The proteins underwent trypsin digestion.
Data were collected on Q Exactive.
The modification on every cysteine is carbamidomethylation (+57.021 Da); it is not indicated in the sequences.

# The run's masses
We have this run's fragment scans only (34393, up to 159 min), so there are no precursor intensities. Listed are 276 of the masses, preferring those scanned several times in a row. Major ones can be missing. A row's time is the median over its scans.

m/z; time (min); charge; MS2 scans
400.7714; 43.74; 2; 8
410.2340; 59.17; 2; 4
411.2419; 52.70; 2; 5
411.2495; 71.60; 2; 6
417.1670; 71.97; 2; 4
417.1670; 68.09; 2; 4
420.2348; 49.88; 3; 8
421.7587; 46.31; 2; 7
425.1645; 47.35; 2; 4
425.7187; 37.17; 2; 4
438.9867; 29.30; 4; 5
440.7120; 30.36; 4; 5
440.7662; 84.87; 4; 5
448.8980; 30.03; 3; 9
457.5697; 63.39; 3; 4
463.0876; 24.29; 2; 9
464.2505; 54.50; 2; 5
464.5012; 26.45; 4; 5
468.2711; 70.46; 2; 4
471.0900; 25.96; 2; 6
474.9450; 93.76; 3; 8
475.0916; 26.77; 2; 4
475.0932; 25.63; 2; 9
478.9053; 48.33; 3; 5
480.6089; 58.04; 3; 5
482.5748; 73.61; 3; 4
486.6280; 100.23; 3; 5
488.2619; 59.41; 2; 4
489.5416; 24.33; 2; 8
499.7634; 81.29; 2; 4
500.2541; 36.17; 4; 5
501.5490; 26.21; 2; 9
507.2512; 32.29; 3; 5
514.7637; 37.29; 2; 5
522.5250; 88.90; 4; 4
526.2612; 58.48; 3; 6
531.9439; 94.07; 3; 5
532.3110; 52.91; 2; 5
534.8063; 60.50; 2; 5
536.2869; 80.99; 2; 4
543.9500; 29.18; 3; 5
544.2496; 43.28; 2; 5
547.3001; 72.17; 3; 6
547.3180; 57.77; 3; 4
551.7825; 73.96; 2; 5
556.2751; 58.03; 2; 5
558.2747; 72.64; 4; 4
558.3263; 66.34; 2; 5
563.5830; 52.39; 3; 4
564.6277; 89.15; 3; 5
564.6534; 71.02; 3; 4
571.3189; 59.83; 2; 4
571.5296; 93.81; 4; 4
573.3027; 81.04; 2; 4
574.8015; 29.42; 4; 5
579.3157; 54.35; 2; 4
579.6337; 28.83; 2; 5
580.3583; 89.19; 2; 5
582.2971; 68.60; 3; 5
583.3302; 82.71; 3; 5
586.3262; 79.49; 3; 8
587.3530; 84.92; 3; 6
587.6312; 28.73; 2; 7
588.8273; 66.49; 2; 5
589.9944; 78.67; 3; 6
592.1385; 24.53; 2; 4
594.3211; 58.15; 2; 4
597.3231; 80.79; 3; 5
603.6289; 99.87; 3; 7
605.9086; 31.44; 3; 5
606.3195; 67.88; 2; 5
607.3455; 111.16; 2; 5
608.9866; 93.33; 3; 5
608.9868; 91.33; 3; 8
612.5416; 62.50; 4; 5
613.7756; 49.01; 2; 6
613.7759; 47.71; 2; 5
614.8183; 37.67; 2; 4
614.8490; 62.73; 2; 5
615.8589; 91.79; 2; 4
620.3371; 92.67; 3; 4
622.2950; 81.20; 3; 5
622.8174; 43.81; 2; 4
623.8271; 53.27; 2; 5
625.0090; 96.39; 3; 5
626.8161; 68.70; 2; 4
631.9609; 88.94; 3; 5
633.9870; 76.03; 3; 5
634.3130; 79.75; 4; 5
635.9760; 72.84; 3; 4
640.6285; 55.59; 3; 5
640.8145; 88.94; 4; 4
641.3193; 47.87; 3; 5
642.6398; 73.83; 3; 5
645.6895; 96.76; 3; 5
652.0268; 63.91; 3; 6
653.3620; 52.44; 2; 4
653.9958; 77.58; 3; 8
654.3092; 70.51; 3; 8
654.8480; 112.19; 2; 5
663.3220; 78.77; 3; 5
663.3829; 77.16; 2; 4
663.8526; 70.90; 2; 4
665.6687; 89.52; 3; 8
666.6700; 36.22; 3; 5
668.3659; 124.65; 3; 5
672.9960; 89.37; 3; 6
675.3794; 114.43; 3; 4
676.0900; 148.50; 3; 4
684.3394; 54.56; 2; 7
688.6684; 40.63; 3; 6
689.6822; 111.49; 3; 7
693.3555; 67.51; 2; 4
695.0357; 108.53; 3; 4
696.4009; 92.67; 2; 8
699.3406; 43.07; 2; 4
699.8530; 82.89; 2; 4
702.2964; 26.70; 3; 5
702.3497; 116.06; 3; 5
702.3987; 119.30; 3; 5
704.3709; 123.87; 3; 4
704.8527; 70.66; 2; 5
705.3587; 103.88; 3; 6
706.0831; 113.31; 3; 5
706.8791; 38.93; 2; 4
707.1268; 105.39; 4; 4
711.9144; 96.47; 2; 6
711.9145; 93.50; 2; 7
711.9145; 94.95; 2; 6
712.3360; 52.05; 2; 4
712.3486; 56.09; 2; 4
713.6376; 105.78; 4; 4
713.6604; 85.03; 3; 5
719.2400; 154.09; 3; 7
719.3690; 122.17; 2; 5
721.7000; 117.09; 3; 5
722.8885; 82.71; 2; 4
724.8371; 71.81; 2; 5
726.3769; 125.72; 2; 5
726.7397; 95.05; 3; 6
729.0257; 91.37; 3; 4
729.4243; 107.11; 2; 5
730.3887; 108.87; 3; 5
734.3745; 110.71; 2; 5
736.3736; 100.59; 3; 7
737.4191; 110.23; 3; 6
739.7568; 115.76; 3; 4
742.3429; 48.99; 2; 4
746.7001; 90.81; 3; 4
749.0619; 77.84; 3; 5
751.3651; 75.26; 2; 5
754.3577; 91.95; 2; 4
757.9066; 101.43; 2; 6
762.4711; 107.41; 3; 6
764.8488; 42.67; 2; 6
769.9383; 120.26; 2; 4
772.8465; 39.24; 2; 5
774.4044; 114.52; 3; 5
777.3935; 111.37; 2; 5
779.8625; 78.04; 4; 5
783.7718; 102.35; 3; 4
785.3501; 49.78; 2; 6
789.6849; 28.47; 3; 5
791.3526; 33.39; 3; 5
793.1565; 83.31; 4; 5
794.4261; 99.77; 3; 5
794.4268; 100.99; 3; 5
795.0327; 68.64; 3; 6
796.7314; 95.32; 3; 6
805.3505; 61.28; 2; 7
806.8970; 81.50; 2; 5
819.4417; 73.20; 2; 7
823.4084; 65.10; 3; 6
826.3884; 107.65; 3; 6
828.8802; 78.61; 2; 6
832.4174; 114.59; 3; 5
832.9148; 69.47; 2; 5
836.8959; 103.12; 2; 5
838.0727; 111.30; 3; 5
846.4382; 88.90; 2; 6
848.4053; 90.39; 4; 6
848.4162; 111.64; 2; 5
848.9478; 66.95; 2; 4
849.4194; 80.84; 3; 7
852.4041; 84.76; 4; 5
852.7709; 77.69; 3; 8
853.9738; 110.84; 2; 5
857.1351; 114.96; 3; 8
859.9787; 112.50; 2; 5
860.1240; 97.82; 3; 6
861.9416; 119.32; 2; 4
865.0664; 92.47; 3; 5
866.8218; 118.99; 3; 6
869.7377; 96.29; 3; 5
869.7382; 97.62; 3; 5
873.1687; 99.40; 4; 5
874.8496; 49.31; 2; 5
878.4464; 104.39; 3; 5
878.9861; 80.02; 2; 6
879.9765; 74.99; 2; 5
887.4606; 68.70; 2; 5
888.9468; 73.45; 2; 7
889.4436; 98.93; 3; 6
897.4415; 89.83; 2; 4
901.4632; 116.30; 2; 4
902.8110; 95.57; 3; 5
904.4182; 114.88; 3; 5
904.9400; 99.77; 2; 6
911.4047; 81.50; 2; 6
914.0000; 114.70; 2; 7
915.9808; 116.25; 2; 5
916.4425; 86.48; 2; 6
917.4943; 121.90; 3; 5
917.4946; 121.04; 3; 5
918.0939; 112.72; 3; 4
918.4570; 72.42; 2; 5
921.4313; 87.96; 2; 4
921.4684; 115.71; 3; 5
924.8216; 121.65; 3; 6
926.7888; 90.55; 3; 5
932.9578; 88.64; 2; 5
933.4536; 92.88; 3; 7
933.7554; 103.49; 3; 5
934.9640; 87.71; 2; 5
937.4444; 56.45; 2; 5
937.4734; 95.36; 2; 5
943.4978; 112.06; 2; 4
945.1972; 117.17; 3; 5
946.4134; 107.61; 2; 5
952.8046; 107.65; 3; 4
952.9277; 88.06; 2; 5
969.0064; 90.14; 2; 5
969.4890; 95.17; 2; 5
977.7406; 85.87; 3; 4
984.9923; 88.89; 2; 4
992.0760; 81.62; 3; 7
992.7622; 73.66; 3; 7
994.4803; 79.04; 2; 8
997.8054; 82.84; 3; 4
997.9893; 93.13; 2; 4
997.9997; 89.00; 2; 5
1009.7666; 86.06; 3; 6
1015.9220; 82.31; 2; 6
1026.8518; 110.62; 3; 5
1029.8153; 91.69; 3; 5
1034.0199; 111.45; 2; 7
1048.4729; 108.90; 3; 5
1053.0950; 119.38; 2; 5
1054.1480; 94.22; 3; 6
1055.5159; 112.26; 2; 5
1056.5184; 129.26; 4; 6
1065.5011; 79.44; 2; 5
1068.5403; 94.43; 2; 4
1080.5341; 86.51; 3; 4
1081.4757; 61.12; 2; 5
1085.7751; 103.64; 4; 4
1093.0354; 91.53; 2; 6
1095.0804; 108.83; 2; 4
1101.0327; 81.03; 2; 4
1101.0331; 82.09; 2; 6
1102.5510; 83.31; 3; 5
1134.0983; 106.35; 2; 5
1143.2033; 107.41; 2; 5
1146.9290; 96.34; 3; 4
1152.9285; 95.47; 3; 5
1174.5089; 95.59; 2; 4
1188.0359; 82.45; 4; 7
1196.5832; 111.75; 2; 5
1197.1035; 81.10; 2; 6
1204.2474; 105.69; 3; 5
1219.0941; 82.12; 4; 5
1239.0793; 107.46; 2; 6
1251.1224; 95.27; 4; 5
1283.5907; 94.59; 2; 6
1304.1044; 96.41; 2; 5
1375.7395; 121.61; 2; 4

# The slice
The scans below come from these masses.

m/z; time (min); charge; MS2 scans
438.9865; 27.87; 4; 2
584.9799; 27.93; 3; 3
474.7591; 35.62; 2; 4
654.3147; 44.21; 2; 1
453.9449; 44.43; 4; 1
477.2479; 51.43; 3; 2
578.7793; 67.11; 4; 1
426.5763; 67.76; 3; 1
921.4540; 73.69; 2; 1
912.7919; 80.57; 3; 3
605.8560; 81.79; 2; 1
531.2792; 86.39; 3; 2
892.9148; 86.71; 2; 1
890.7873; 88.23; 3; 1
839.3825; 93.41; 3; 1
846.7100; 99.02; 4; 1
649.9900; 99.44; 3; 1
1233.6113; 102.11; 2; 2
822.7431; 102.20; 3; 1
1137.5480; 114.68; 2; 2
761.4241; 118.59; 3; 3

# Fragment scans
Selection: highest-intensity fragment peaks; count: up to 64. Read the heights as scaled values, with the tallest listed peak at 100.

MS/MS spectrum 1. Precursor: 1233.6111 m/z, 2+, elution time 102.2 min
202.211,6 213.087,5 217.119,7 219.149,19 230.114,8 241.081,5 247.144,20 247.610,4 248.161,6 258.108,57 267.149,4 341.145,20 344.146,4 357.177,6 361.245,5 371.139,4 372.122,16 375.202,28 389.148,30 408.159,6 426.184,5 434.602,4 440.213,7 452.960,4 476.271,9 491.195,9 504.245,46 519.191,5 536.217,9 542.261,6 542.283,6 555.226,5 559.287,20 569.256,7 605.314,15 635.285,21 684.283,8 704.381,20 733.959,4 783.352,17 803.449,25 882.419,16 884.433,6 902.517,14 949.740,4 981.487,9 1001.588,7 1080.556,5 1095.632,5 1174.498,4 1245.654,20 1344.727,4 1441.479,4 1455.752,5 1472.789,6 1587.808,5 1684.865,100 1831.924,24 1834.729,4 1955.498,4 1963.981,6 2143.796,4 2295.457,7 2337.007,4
Possible sequences:
* FVQEMFPDQVEDVVVVEDLTK (confidence 99%)
Peak assignments:
m/z 248.16: y2
m/z 361.25: y3
m/z 476.27: y4
m/z 605.31: y5
m/z 704.38: y6
m/z 803.45: y7
m/z 902.52: y8
m/z 1001.59: y9
m/z 1245.65: y11
m/z 1344.73: y12
m/z 1472.79: y13
m/z 1587.81: y14
m/z 1684.87: y15
m/z 1831.92: y16
m/z 247.14: b2
m/z 375.20: b3
m/z 504.25: b4
m/z 635.29: b5
m/z 1455.75: y13-17
m/z 219.15: a2
m/z 213.09: internal-PD
m/z 230.11: internal-QE-28
m/z 258.11: internal-QE
m/z 341.15: internal-PDQ
m/z 344.15: internal-VED
m/z 357.18: internal-VQE
m/z 371.14: internal-QEM-18
m/z 389.15: internal-QEM
m/z 408.16: internal-EMF
m/z 440.21: internal-PDQV
m/z 491.20: internal-MFPD
m/z 536.22: internal-QEMF
m/z 569.26: internal-PDQVE
m/z 684.28: internal-PDQVED

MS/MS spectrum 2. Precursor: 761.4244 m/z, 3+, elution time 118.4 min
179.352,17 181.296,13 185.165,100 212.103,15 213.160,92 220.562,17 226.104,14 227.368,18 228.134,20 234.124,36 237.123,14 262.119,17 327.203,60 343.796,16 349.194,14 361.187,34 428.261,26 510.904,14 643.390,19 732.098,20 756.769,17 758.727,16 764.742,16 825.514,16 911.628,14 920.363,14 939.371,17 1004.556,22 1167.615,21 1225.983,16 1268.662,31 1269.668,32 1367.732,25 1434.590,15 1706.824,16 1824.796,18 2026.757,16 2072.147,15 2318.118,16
Possible sequences:
* VLNFVQTLVTYFDVSKPVGR (confidence 90%)
Peak assignments:
m/z 428.26: y4
m/z 643.39: y6
m/z 1004.56: y9
m/z 1167.62: y10
m/z 1268.66: y11
m/z 1367.73: y12
m/z 213.16: b2
m/z 327.20: b3
m/z 185.17: a2
m/z 228.13: internal-LN
m/z 234.12: internal-NF-28
m/z 262.12: internal-NF
m/z 361.19: internal-NFV
m/z 1269.67: y11 iso1

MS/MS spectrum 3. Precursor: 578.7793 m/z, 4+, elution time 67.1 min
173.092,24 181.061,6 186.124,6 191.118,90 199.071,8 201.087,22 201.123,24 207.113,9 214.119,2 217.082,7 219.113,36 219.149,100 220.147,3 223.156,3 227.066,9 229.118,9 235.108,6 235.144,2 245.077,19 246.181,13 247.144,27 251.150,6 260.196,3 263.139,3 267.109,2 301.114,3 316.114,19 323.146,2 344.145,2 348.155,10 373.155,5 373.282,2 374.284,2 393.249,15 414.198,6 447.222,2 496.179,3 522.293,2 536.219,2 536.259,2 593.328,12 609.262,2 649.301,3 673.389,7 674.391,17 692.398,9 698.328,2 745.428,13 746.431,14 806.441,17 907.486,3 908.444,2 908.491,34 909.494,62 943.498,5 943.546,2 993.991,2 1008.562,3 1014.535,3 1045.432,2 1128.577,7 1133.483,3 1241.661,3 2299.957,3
Possible sequences:
* FAEDLDNEHLNAHNVAEFVK (confidence 99%)
Peak assignments:
m/z 246.18: y2
m/z 393.25: y3
m/z 522.29: y4
m/z 593.33: y5
m/z 692.40: y6
m/z 806.44: y7
m/z 943.50: y8
m/z 1014.54: y9
m/z 1128.58: y10
m/z 1241.66: y11
m/z 219.11: b2
m/z 348.16: b3
m/z 536.22: b9^2+
m/z 674.39: y6-18
m/z 191.12: a2
m/z 316.11: internal-AED
m/z 323.15: internal-NAH
m/z 344.15: internal-DLD
m/z 414.20: internal-NVAE
m/z 447.22: internal-VAEF
m/z 496.18: internal-DNEH

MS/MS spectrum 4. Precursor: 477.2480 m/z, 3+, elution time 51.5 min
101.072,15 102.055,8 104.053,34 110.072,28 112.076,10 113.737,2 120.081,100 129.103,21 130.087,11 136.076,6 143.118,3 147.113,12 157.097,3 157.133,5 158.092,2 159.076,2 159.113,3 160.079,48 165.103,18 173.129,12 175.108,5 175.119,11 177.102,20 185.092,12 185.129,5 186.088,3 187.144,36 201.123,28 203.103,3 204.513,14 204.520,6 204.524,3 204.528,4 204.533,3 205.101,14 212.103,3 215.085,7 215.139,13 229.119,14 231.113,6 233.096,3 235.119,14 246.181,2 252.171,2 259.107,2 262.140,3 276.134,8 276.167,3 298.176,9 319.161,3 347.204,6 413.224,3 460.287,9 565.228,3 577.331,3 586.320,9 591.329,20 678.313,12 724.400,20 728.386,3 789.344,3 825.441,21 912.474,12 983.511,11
Possible sequences:
* MTTLASPHMIATR (confidence 99%)
Peak assignments:
m/z 175.12: y1
m/z 276.17: y2
m/z 347.20: y3
m/z 460.29: y4
m/z 591.33: y5
m/z 728.39: y6
m/z 825.44: y7
m/z 413.22: y7^2+
m/z 912.47: y8
m/z 983.51: y9
m/z 233.10: b2
m/z 158.09: y1-17
m/z 165.10: y3-18^2+
m/z 215.09: b2-18
m/z 205.10: a2
m/z 104.05: M immonium
m/z 110.07: H immonium

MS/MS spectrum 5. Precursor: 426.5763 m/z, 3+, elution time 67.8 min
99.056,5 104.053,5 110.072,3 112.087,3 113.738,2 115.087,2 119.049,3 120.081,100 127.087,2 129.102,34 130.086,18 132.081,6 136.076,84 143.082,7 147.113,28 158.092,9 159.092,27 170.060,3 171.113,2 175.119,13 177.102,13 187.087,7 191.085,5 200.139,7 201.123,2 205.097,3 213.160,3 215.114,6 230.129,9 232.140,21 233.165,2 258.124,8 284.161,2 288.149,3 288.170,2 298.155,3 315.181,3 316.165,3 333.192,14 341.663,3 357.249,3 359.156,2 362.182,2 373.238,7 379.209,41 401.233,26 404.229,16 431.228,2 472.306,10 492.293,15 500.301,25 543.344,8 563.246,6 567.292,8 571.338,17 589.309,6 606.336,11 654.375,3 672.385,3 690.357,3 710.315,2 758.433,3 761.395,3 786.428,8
Possible sequences:
* RMLVATNLFGR (confidence 99%)
Peak assignments:
m/z 175.12: y1
m/z 232.14: y2
m/z 379.21: y3
m/z 492.29: y4
m/z 606.34: y5
m/z 288.15: b2
m/z 401.23: b3
m/z 201.12: b3^2+
m/z 500.30: b4
m/z 571.34: b5
m/z 672.39: b6
m/z 786.43: b7
m/z 158.09: y1-17
m/z 215.11: y2-17
m/z 362.18: y3-17
m/z 589.31: y5-17
m/z 690.36: y6-17
m/z 761.40: y7-17
m/z 654.38: b6-18
m/z 373.24: a3
m/z 472.31: a4
m/z 543.34: a5
m/z 758.43: a7
m/z 171.11: internal-VA
m/z 177.10: internal-FG-28
m/z 205.10: internal-FG
m/z 213.16: internal-LV
m/z 104.05: M immonium
m/z 112.09: R-17 immonium
m/z 120.08: F immonium

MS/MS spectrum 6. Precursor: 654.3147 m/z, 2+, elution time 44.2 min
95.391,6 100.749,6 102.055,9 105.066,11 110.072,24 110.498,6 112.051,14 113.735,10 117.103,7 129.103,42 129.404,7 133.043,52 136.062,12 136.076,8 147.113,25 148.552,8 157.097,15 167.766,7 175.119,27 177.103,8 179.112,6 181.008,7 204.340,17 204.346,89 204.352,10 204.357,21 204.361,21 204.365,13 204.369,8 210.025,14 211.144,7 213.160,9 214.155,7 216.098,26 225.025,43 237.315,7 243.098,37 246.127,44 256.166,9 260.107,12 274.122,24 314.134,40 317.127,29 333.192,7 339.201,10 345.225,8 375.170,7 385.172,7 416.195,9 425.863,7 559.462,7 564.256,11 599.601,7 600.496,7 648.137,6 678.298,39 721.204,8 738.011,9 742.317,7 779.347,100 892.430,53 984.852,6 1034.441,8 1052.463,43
Possible sequences:
* VGVCLTNSAACR (confidence 99%)
Peak assignments:
m/z 175.12: y1
m/z 564.26: y5
m/z 678.30: y6
m/z 779.35: y7
m/z 892.43: y8
m/z 1052.46: y9
m/z 157.10: b2
m/z 256.17: b3
m/z 416.20: b4
m/z 129.10: a2
m/z 317.13: internal-GVC
m/z 375.17: internal-CLT
m/z 133.04: C(cam) immonium

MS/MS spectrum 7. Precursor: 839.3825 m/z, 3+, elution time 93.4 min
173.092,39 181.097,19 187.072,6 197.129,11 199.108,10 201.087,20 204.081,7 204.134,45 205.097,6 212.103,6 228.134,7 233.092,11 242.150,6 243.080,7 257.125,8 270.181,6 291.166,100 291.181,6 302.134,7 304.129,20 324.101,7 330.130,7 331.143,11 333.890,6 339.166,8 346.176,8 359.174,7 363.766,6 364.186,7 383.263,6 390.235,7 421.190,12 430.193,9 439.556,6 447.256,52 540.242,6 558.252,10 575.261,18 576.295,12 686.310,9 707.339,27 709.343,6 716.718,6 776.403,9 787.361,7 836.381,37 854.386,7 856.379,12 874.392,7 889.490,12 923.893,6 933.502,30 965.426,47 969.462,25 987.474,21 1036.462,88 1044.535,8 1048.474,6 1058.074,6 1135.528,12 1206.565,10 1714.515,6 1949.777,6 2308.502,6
Possible sequences:
* TAEQGAQTSIYCAVAEEMEGVSGK (confidence 99%)
Peak assignments:
m/z 204.13: y2
m/z 291.17: y3
m/z 390.24: y4
m/z 447.26: y5
m/z 576.30: y6
m/z 707.34: y7
m/z 836.38: y8
m/z 965.43: y9
m/z 1036.46: y10
m/z 1135.53: y11
m/z 1206.57: y12
m/z 173.09: b2
m/z 302.13: b3
m/z 430.19: b4
m/z 558.25: b6
m/z 686.31: b7
m/z 787.36: b8
m/z 874.39: b9
m/z 987.47: b10
m/z 540.24: b6-18
m/z 856.38: b9-18
m/z 969.46: b10-18
m/z 187.07: internal-EG
m/z 201.09: internal-AE
m/z 242.15: internal-AVA
m/z 257.13: internal-QGA
m/z 324.10: internal-YC
m/z 330.13: internal-AEE
m/z 331.14: internal-CAV
m/z 346.18: internal-SIY-18
m/z 364.19: internal-SIY

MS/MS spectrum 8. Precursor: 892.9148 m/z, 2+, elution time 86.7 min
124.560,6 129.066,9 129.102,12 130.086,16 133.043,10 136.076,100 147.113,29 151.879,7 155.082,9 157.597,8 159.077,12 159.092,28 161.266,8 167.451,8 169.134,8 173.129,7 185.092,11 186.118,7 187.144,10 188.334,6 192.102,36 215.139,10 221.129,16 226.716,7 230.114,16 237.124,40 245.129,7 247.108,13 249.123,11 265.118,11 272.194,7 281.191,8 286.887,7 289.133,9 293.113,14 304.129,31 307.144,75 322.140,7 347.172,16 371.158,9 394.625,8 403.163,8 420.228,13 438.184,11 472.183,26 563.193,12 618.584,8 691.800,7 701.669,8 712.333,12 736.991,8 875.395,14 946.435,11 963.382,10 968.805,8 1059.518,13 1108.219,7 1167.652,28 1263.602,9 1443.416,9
Possible sequences:
* YTGAEGFLAYYEICK (confidence 99%)
Peak assignments:
m/z 147.11: y1
m/z 307.14: y2
m/z 420.23: y3
m/z 712.33: y5
m/z 875.40: y6
m/z 946.44: y7
m/z 1059.52: y8
m/z 1263.60: y10
m/z 265.12: b2
m/z 322.14: b3
m/z 129.10: y1-18
m/z 130.09: y1-17
m/z 289.13: y2-18
m/z 247.11: b2-18
m/z 304.13: b3-18
m/z 237.12: a2
m/z 129.07: internal-GA
m/z 159.08: internal-TG
m/z 230.11: internal-TGA
m/z 293.11: internal-YE
m/z 403.16: internal-EIC
m/z 133.04: C(cam) immonium
m/z 136.08: Y immonium

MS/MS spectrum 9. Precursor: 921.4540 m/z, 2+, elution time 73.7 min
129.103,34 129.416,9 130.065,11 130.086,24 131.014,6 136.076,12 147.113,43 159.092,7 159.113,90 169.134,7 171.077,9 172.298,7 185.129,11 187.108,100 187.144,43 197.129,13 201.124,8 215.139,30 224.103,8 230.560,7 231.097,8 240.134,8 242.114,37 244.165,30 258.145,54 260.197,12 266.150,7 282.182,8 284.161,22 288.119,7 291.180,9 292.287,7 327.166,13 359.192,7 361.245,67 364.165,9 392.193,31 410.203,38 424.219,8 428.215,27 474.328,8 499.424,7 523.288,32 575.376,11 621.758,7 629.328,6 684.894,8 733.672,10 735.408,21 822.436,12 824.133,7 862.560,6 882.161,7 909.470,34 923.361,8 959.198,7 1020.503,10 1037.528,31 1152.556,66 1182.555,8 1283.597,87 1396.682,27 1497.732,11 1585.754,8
Possible sequences:
* SVASTLMDQSSCTITLK (confidence 99%)
Peak assignments:
m/z 147.11: y1
m/z 260.20: y2
m/z 361.25: y3
m/z 474.33: y4
m/z 575.38: y5
m/z 735.41: y6
m/z 822.44: y7
m/z 909.47: y8
m/z 1037.53: y9
m/z 1152.56: y10
m/z 1283.60: y11
m/z 1396.68: y12
m/z 1497.73: y13
m/z 187.11: b2
m/z 258.15: b3
m/z 129.10: y1-18
m/z 130.09: y1-17
m/z 1020.50: y9-17
m/z 240.13: b3-18
m/z 327.17: b4-18
m/z 428.22: b5-18
m/z 159.11: a2
m/z 187.14: internal-TL-28
m/z 197.13: internal-TL-18
m/z 215.14: internal-TL
m/z 359.19: internal-VAST

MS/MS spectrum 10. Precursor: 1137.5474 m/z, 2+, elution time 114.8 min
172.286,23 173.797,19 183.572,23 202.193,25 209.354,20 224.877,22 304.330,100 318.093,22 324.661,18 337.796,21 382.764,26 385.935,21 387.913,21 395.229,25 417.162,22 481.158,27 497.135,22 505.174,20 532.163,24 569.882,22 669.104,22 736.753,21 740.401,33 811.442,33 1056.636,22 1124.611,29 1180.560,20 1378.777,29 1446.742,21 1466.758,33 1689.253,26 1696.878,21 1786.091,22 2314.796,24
Possible sequences:
* YSDDVDIDEVQALATLMTFK (confidence 90%)
Peak assignments:
m/z 395.23: y3
m/z 740.40: y6
m/z 811.44: y7
m/z 1466.76: y13
m/z 481.16: b4

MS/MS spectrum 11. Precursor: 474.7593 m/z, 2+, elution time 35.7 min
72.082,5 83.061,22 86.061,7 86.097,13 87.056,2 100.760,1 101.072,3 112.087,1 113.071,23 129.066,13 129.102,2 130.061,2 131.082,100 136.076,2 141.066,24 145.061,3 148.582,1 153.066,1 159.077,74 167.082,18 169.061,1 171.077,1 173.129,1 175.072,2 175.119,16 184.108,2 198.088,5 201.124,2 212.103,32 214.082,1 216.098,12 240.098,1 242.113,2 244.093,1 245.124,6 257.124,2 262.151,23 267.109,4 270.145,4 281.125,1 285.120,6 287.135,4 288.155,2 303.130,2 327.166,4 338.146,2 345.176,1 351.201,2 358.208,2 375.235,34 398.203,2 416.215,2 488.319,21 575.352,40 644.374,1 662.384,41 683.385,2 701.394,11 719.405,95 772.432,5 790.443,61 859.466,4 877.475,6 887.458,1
Possible sequences:
* ASAGSSLISR (confidence 99%)
Peak assignments:
m/z 175.12: y1
m/z 262.15: y2
m/z 375.24: y3
m/z 488.32: y4
m/z 575.35: y5
m/z 662.38: y6
m/z 719.41: y7
m/z 790.44: y8
m/z 877.48: y9
m/z 159.08: b2
m/z 287.14: b4
m/z 245.12: y2-17
m/z 358.21: y3-17
m/z 644.37: y6-18
m/z 701.39: y7-18
m/z 351.20: y7-18^2+
m/z 772.43: y8-18
m/z 859.47: y9-18
m/z 141.07: b2-18
m/z 212.10: b3-18
m/z 131.08: a2
m/z 101.07: internal-AG-28
m/z 129.07: internal-AG
m/z 145.06: internal-GS
m/z 173.13: internal-SL-28
m/z 175.07: internal-SS
m/z 198.09: internal-SAG-18
m/z 201.12: internal-SL
m/z 216.10: internal-SAG
m/z 270.15: internal-SSL-18
m/z 288.16: internal-SSL
m/z 303.13: internal-SAGS
m/z 345.18: internal-GSSL
m/z 86.10: L/I immonium
m/z 112.09: R-17 immonium

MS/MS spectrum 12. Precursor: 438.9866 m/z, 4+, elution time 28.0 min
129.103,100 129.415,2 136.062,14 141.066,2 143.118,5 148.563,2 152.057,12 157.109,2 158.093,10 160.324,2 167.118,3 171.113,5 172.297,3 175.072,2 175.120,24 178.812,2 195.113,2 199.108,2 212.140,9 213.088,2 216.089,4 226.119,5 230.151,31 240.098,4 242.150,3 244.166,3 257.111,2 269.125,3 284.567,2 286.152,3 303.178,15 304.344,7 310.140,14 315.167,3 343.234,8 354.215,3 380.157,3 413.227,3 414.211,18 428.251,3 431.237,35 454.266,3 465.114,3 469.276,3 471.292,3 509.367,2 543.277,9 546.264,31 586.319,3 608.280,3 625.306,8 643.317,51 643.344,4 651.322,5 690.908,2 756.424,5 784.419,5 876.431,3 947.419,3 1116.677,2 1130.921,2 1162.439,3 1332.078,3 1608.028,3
Possible sequences:
* TKIQDKEGIPPDQQR (confidence 98%)
Peak assignments:
m/z 175.12: y1
m/z 303.18: y2
m/z 431.24: y3
m/z 546.26: y4
m/z 643.32: y5
m/z 230.15: b2
m/z 343.23: b3
m/z 471.29: b4
m/z 586.32: b5
m/z 157.11: y1-18
m/z 158.09: y1-17
m/z 286.15: y2-17
m/z 414.21: y3-17
m/z 625.31: y5-18
m/z 212.14: b2-18
m/z 454.27: b4-17
m/z 413.23: b7-18^2+
m/z 143.12: internal-GI-28
m/z 167.12: internal-PP-28
m/z 171.11: internal-GI
m/z 195.11: internal-PP
m/z 213.09: internal-PD
m/z 242.15: internal-IQ
m/z 310.14: internal-PPD
m/z 315.17: internal-KEG
m/z 428.25: internal-KEGI

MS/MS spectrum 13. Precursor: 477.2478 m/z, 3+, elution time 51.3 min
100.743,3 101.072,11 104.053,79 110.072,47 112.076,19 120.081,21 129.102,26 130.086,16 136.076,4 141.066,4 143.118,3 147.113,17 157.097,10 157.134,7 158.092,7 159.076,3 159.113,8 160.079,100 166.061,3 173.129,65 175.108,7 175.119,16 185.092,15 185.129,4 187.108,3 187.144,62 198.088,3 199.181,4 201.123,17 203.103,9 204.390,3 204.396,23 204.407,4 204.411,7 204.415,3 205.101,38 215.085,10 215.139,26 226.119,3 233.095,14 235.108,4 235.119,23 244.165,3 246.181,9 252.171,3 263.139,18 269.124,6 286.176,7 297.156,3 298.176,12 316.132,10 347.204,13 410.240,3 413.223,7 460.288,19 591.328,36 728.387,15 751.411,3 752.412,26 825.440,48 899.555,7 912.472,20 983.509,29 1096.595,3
The same precursor as scan 4 and at about the same time. Recurring here: scan 4's y3, y4, y5, y6, y7, y7^2+, y8 and y9.
Possible sequences:
* MTTLASPHMIATR (confidence 99%)
Peak assignments:
m/z 175.12: y1
m/z 347.20: y3
m/z 460.29: y4
m/z 591.33: y5
m/z 728.39: y6
m/z 825.44: y7
m/z 413.22: y7^2+
m/z 912.47: y8
m/z 983.51: y9
m/z 1096.60: y10
m/z 233.10: b2
m/z 158.09: y1-17
m/z 215.09: b2-18
m/z 316.13: b3-18
m/z 205.10: a2
m/z 286.18: internal-TLA
m/z 104.05: M immonium
m/z 110.07: H immonium

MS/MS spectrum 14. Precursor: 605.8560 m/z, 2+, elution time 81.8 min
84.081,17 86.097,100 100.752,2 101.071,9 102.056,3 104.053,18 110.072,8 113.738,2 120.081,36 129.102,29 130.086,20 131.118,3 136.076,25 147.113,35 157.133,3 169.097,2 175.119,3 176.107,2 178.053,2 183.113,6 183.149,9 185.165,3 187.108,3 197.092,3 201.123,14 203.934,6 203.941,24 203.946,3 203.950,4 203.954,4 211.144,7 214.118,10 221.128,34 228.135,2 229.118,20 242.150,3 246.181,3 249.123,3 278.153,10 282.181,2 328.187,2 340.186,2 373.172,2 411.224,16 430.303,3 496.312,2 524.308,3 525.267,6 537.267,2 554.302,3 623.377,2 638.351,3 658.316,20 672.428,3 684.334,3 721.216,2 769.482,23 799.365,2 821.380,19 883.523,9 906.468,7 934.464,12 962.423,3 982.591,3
Possible sequences:
* LDVNPIEAIVK (confidence 99%)
Peak assignments:
m/z 147.11: y1
m/z 246.18: y2
m/z 430.30: y4
m/z 672.43: y6
m/z 769.48: y7
m/z 883.52: y8
m/z 982.59: y9
m/z 229.12: b2
m/z 328.19: b3
m/z 129.10: y1-18
m/z 130.09: y1-17
m/z 201.12: a2
m/z 340.19: internal-PIE
m/z 411.22: internal-PIEA
m/z 524.31: internal-PIEAI
m/z 623.38: internal-PIEAIV
m/z 84.08: K-17 immonium
m/z 86.10: L/I immonium
m/z 102.06: E immonium
Probable co-eluting peptide: TFYDFFQDK, 2+, precursor 605.77. Ions: b2 249.12, y4 537.27, y5 684.33, y6 799.37, y7 962.42

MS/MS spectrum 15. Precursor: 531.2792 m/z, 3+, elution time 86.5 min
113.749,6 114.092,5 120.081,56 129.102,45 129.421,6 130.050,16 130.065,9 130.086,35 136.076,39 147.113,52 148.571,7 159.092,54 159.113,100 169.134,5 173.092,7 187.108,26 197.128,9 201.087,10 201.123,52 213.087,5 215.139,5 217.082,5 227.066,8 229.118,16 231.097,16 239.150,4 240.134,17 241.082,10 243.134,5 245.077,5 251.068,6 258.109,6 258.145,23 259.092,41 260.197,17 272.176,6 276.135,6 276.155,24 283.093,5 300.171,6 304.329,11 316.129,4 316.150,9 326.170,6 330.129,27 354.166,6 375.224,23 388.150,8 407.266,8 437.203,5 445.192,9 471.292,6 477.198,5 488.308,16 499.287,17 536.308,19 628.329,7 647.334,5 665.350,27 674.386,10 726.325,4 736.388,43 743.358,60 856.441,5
Possible sequences:
* KQ[Deamidated]QIEDIAEEFLK (confidence 60%)
* KQQ[Deamidated]IEDIAEEFLK (confidence 40%)
Too few site-determining ions to place the modification firmly.
Peak assignments for the leading candidate:
m/z 147.11: y1
m/z 260.20: y2
m/z 407.27: y3
m/z 536.31: y4
m/z 665.35: y5
m/z 736.39: y6
m/z 258.15: b2
m/z 499.29: b4
m/z 628.33: b5
m/z 743.36: b6
m/z 856.44: b7
m/z 129.10: y1-18
m/z 130.09: y1-17
m/z 647.33: y5-18
m/z 240.13: b2-18
m/z 726.33: b6-17
m/z 471.29: a4
m/z 330.13: internal-AEE
m/z 477.20: internal-AEEF
m/z 120.08: F immonium

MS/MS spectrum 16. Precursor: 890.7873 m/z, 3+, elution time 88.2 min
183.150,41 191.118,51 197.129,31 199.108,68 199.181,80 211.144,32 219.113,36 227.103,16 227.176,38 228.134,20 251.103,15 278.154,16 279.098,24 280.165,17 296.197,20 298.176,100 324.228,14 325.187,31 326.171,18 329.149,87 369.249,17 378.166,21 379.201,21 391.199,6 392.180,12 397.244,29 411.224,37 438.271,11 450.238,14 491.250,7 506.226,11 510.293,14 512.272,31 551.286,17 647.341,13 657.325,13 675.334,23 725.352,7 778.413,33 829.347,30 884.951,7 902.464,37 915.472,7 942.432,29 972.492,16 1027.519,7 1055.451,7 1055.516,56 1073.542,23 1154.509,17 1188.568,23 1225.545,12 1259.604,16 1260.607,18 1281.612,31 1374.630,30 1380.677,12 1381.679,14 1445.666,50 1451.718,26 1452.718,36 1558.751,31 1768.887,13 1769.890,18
Possible sequences:
* TPVVDYLNPIIADADTGHGGLTATMK (confidence 99%)
Peak assignments:
m/z 278.15: y2
m/z 379.20: y3
m/z 450.24: y4
m/z 551.29: y5
m/z 778.41: y8
m/z 915.47: y9
m/z 972.49: y10
m/z 1073.54: y11
m/z 1188.57: y12
m/z 1259.60: y13
m/z 1374.63: y14
m/z 1445.67: y15
m/z 1558.75: y16
m/z 1768.89: y18
m/z 884.95: y18^2+
m/z 199.11: b2
m/z 298.18: b3
m/z 397.24: b4
m/z 512.27: b5
m/z 675.33: b6
m/z 902.46: b8
m/z 647.34: y6-17
m/z 280.17: b3-18
m/z 657.33: b6-18
m/z 369.25: a4
m/z 183.15: internal-PI-28
m/z 197.13: internal-PV
m/z 199.18: internal-II-28
m/z 211.14: internal-PI
m/z 227.18: internal-II
m/z 228.13: internal-LN
m/z 251.10: internal-DY-28
m/z 279.10: internal-DY
m/z 296.20: internal-PVV
m/z 324.23: internal-PII
m/z 325.19: internal-LNP
m/z 378.17: internal-VDY
m/z 391.20: internal-YLN
m/z 392.18: internal-DYL
m/z 411.22: internal-PVVD
m/z 438.27: internal-LNPI
m/z 491.25: internal-VDYL
m/z 506.23: internal-DYLN
m/z 510.29: internal-PIIAD
m/z 1260.61: y13 iso1
m/z 1769.89: y18 iso1

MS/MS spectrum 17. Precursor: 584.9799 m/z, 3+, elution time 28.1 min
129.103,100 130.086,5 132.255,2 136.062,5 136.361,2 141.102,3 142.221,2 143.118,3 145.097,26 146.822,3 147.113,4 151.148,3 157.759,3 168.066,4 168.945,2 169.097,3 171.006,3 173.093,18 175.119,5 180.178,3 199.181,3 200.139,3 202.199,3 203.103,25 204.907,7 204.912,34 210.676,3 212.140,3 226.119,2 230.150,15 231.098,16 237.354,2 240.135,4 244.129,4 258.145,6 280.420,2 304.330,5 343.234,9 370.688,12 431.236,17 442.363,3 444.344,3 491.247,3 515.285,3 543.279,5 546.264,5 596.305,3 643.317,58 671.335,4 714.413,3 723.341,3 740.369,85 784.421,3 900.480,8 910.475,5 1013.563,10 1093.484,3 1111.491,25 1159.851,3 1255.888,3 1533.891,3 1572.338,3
The same neutral mass as scan 12, in a different charge state and at about the same time. The peaks in common include scan 12's b2, b3, y1, y3, y4 and y5.
Possible sequences:
* TKIQDKEGIPPDQQR (confidence 99%)
Peak assignments:
m/z 175.12: y1
m/z 431.24: y3
m/z 546.26: y4
m/z 643.32: y5
m/z 740.37: y6
m/z 370.69: y6^2+
m/z 910.48: y8
m/z 230.15: b2
m/z 343.23: b3
m/z 714.41: b6
m/z 900.48: b8
m/z 1013.56: b9
m/z 723.34: y6-17
m/z 212.14: b2-18

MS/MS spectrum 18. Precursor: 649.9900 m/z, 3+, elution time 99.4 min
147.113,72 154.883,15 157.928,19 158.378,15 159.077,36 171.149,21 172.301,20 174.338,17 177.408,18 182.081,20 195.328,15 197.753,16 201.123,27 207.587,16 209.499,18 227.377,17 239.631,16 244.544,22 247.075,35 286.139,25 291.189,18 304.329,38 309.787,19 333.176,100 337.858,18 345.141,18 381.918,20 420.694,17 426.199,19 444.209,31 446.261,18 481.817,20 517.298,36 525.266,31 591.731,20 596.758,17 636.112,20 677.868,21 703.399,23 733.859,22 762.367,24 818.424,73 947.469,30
Possible sequences:
* SAADVVVMDLEDSVAIGEK (confidence 99%)
Peak assignments:
m/z 147.11: y1
m/z 333.18: y3
m/z 446.26: y4
m/z 517.30: y5
m/z 703.40: y7
m/z 818.42: y8
m/z 947.47: y9
m/z 159.08: b2
m/z 345.14: b4
m/z 444.21: b5
m/z 426.20: b5-18
m/z 525.27: b6-18
m/z 247.08: internal-MD
m/z 286.14: internal-ADV

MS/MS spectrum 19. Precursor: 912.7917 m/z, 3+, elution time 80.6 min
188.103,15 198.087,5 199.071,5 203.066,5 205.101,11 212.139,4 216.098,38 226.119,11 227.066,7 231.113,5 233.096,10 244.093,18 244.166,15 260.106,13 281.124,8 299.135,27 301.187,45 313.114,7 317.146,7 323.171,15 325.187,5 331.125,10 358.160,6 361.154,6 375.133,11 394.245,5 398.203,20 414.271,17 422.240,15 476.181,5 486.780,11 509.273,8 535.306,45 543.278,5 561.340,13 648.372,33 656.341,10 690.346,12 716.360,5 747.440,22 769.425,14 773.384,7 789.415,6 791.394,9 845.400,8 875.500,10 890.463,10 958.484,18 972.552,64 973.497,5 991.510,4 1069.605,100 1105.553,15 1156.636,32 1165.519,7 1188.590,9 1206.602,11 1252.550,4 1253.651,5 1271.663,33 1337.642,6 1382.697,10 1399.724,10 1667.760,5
Possible sequences:
* NTTVGKDELFTMQDSPPQVSFIGPK (confidence 99%)
Peak assignments:
m/z 244.17: y2
m/z 301.19: y3
m/z 414.27: y4
m/z 561.34: y5
m/z 648.37: y6
m/z 747.44: y7
m/z 875.50: y8
m/z 972.55: y9
m/z 486.78: y9^2+
m/z 1069.61: y10
m/z 535.31: y10^2+
m/z 1156.64: y11
m/z 1271.66: y12
m/z 1399.72: y13
m/z 216.10: b2
m/z 317.15: b3
m/z 716.36: b7
m/z 845.40: b8
m/z 958.48: b9
m/z 1105.55: b10
m/z 1206.60: b11
m/z 1337.64: b12
m/z 1667.76: b15
m/z 1253.65: y12-18
m/z 1382.70: y13-17
m/z 198.09: b2-18
m/z 199.07: b2-17
m/z 299.14: b3-18
m/z 398.20: b4-18
m/z 1188.59: b11-18
m/z 188.10: a2
m/z 203.07: internal-DS
m/z 205.10: internal-TM-28
m/z 226.12: internal-PQ
m/z 233.10: internal-TM
m/z 244.09: internal-QD
m/z 260.11: internal-MQ
m/z 313.11: internal-QDS-18
m/z 323.17: internal-PPQ
m/z 325.19: internal-PQV
m/z 331.13: internal-QDS
m/z 358.16: internal-DEL
m/z 361.15: internal-TMQ
m/z 375.13: internal-MQD
m/z 422.24: internal-PPQV
m/z 476.18: internal-TMQD
m/z 509.27: internal-PPQVS
m/z 656.34: internal-PPQVSF

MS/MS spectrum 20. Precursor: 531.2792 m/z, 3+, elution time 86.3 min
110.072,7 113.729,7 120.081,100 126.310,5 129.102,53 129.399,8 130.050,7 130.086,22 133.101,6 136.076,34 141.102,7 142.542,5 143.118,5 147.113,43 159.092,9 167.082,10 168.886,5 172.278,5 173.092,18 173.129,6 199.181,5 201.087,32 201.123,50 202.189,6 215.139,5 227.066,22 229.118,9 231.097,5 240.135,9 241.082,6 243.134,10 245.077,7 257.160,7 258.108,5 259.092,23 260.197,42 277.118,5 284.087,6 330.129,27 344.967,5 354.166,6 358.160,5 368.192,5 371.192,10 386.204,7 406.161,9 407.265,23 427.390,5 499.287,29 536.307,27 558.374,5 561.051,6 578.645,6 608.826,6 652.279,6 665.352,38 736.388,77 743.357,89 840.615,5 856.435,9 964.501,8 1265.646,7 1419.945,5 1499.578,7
Possible sequences:
* KQQ[Deamidated]IEDIAEEFLK (confidence 95%)
Peak assignments:
m/z 147.11: y1
m/z 260.20: y2
m/z 407.27: y3
m/z 536.31: y4
m/z 665.35: y5
m/z 736.39: y6
m/z 964.50: y8
m/z 257.16: b2
m/z 386.20: b3
m/z 499.29: b4
m/z 743.36: b6
m/z 856.44: b7
m/z 129.10: y1-18
m/z 130.09: y1-17
m/z 240.14: b2-17
m/z 120.08: b2-18^2+
m/z 368.19: b3-18
m/z 173.09: internal-AE-28
m/z 201.09: internal-AE
m/z 201.12: internal-DI-28
m/z 215.14: internal-Q[Deamidated]I-28
m/z 227.07: internal-ED-18
m/z 229.12: internal-DI
m/z 231.10: internal-EE-28
m/z 241.08: internal-EE-18
m/z 243.13: internal-Q[Deamidated]I
m/z 245.08: internal-ED
m/z 258.11: internal-QQ[Deamidated]
m/z 259.09: internal-EE
m/z 277.12: internal-EF
m/z 330.13: internal-AEE
m/z 358.16: internal-IED
m/z 371.19: internal-QQ[Deamidated]I
m/z 406.16: internal-EEF

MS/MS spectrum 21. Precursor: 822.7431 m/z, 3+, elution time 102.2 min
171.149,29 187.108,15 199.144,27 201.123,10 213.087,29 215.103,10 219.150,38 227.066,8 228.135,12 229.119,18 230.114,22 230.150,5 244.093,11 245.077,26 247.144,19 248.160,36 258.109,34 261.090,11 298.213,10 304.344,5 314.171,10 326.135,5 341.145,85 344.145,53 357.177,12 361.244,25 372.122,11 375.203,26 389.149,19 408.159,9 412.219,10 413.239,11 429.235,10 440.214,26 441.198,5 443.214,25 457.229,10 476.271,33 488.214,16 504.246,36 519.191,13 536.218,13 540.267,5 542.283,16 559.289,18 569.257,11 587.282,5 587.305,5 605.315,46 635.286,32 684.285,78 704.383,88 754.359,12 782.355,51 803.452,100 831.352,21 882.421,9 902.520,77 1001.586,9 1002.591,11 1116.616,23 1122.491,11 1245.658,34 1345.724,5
Same neutral mass as scan 1, at another charge and at about the same time. Shared peaks include scan 1's y3, y4, y5, y6, y7, y8, y9 and y11.
Possible sequences:
* FVQEMFPDQVEDVVVVEDLTK (confidence 99%)
Peak assignments:
m/z 248.16: y2
m/z 361.24: y3
m/z 476.27: y4
m/z 605.32: y5
m/z 704.38: y6
m/z 803.45: y7
m/z 902.52: y8
m/z 1001.59: y9
m/z 1116.62: y10
m/z 1245.66: y11
m/z 247.14: b2
m/z 375.20: b3
m/z 504.25: b4
m/z 635.29: b5
m/z 782.36: b6
m/z 1122.49: b9
m/z 230.15: y2-18
m/z 587.31: y5-18
m/z 219.15: a2
m/z 754.36: a6
m/z 171.15: internal-VV-28
m/z 187.11: internal-DV-28
m/z 199.14: internal-VV
m/z 201.12: internal-VE-28
m/z 213.09: internal-PD
m/z 215.10: internal-DV
m/z 227.07: internal-ED-18
m/z 228.14: internal-VQ
m/z 229.12: internal-VE
m/z 230.11: internal-QE-28
m/z 244.09: internal-DQ
m/z 245.08: internal-ED
m/z 258.11: internal-QE
m/z 261.09: internal-EM
m/z 298.21: internal-VVV
m/z 314.17: internal-DVV
m/z 326.14: internal-VED-18
m/z 341.15: internal-PDQ
m/z 344.15: internal-VED
m/z 357.18: internal-VQE
m/z 389.15: internal-QEM
m/z 408.16: internal-EMF
m/z 413.24: internal-DVVV
m/z 440.21: internal-PDQV
m/z 443.21: internal-VEDV
m/z 457.23: internal-VEDL
m/z 488.21: internal-FPDQ
m/z 536.22: internal-QEMF
m/z 569.26: internal-PDQVE
m/z 684.29: internal-PDQVED
m/z 1002.59: y9 iso1

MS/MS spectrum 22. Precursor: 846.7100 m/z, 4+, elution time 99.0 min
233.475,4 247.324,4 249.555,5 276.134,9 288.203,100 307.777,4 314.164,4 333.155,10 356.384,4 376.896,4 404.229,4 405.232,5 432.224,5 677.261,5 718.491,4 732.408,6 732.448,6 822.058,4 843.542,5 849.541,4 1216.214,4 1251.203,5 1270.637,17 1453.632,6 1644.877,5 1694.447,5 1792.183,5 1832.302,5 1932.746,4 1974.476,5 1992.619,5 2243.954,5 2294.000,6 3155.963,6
Possible sequences:
* FQGVKPDVVGEGTHFIIPWVQRPIMFDIR as its M+2 isotope (confidence 60%)
* something unlisted (confidence 40%)
Peak assignments:
m/z 288.20: y2
m/z 276.13: b2
m/z 333.16: b3
m/z 432.22: b4
m/z 404.23: a4

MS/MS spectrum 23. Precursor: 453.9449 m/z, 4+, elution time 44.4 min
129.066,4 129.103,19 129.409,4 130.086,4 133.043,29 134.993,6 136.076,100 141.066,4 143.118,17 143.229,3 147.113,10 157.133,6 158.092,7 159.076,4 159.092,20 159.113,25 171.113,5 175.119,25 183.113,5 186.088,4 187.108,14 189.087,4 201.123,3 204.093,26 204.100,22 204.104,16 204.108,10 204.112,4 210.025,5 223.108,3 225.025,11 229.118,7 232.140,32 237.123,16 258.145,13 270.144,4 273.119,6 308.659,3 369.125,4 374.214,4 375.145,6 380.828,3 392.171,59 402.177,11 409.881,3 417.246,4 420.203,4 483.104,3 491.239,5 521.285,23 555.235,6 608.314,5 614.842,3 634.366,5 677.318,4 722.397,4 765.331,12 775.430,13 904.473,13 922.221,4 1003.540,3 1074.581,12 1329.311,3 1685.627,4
Possible sequences:
* TYHPEHFVCSYCGR (confidence 90%)
Peak assignments:
m/z 175.12: y1
m/z 232.14: y2
m/z 392.17: y3
m/z 555.24: y4
m/z 402.18: b3
m/z 765.33: b6
m/z 158.09: y1-17
m/z 375.15: y3-17
m/z 237.12: a2
m/z 133.04: C(cam) immonium
m/z 136.08: Y immonium

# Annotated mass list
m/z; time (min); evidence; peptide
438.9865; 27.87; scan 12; TKIQDKEGIPPDQQR
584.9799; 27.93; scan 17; TKIQDKEGIPPDQQR
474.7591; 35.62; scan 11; ASAGSSLISR
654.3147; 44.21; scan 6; VGVCLTNSAACR
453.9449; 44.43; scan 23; TYHPEHFVCSYCGR
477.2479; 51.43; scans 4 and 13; MTTLASPHMIATR
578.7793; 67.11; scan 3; FAEDLDNEHLNAHNVAEFVK
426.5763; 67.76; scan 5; RMLVATNLFGR
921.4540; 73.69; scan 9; SVASTLMDQSSCTITLK
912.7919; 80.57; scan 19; NTTVGKDELFTMQDSPPQVSFIGPK
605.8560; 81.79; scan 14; LDVNPIEAIVK
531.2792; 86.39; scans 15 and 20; KQQ[Deamidated]IEDIAEEFLK
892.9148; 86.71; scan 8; YTGAEGFLAYYEICK
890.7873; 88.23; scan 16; TPVVDYLNPIIADADTGHGGLTATMK
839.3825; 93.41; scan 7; TAEQGAQTSIYCAVAEEMEGVSGK
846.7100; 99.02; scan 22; FQGVKPDVVGEGTHFIIPWVQRPIMFDIR as its M+2 isotope (uncertain)
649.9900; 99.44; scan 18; SAADVVVMDLEDSVAIGEK
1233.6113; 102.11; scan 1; FVQEMFPDQVEDVVVVEDLTK
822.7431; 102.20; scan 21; FVQEMFPDQVEDVVVVEDLTK
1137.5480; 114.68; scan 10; YSDDVDIDEVQALATLMTFK
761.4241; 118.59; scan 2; VLNFVQTLVTYFDVSKPVGR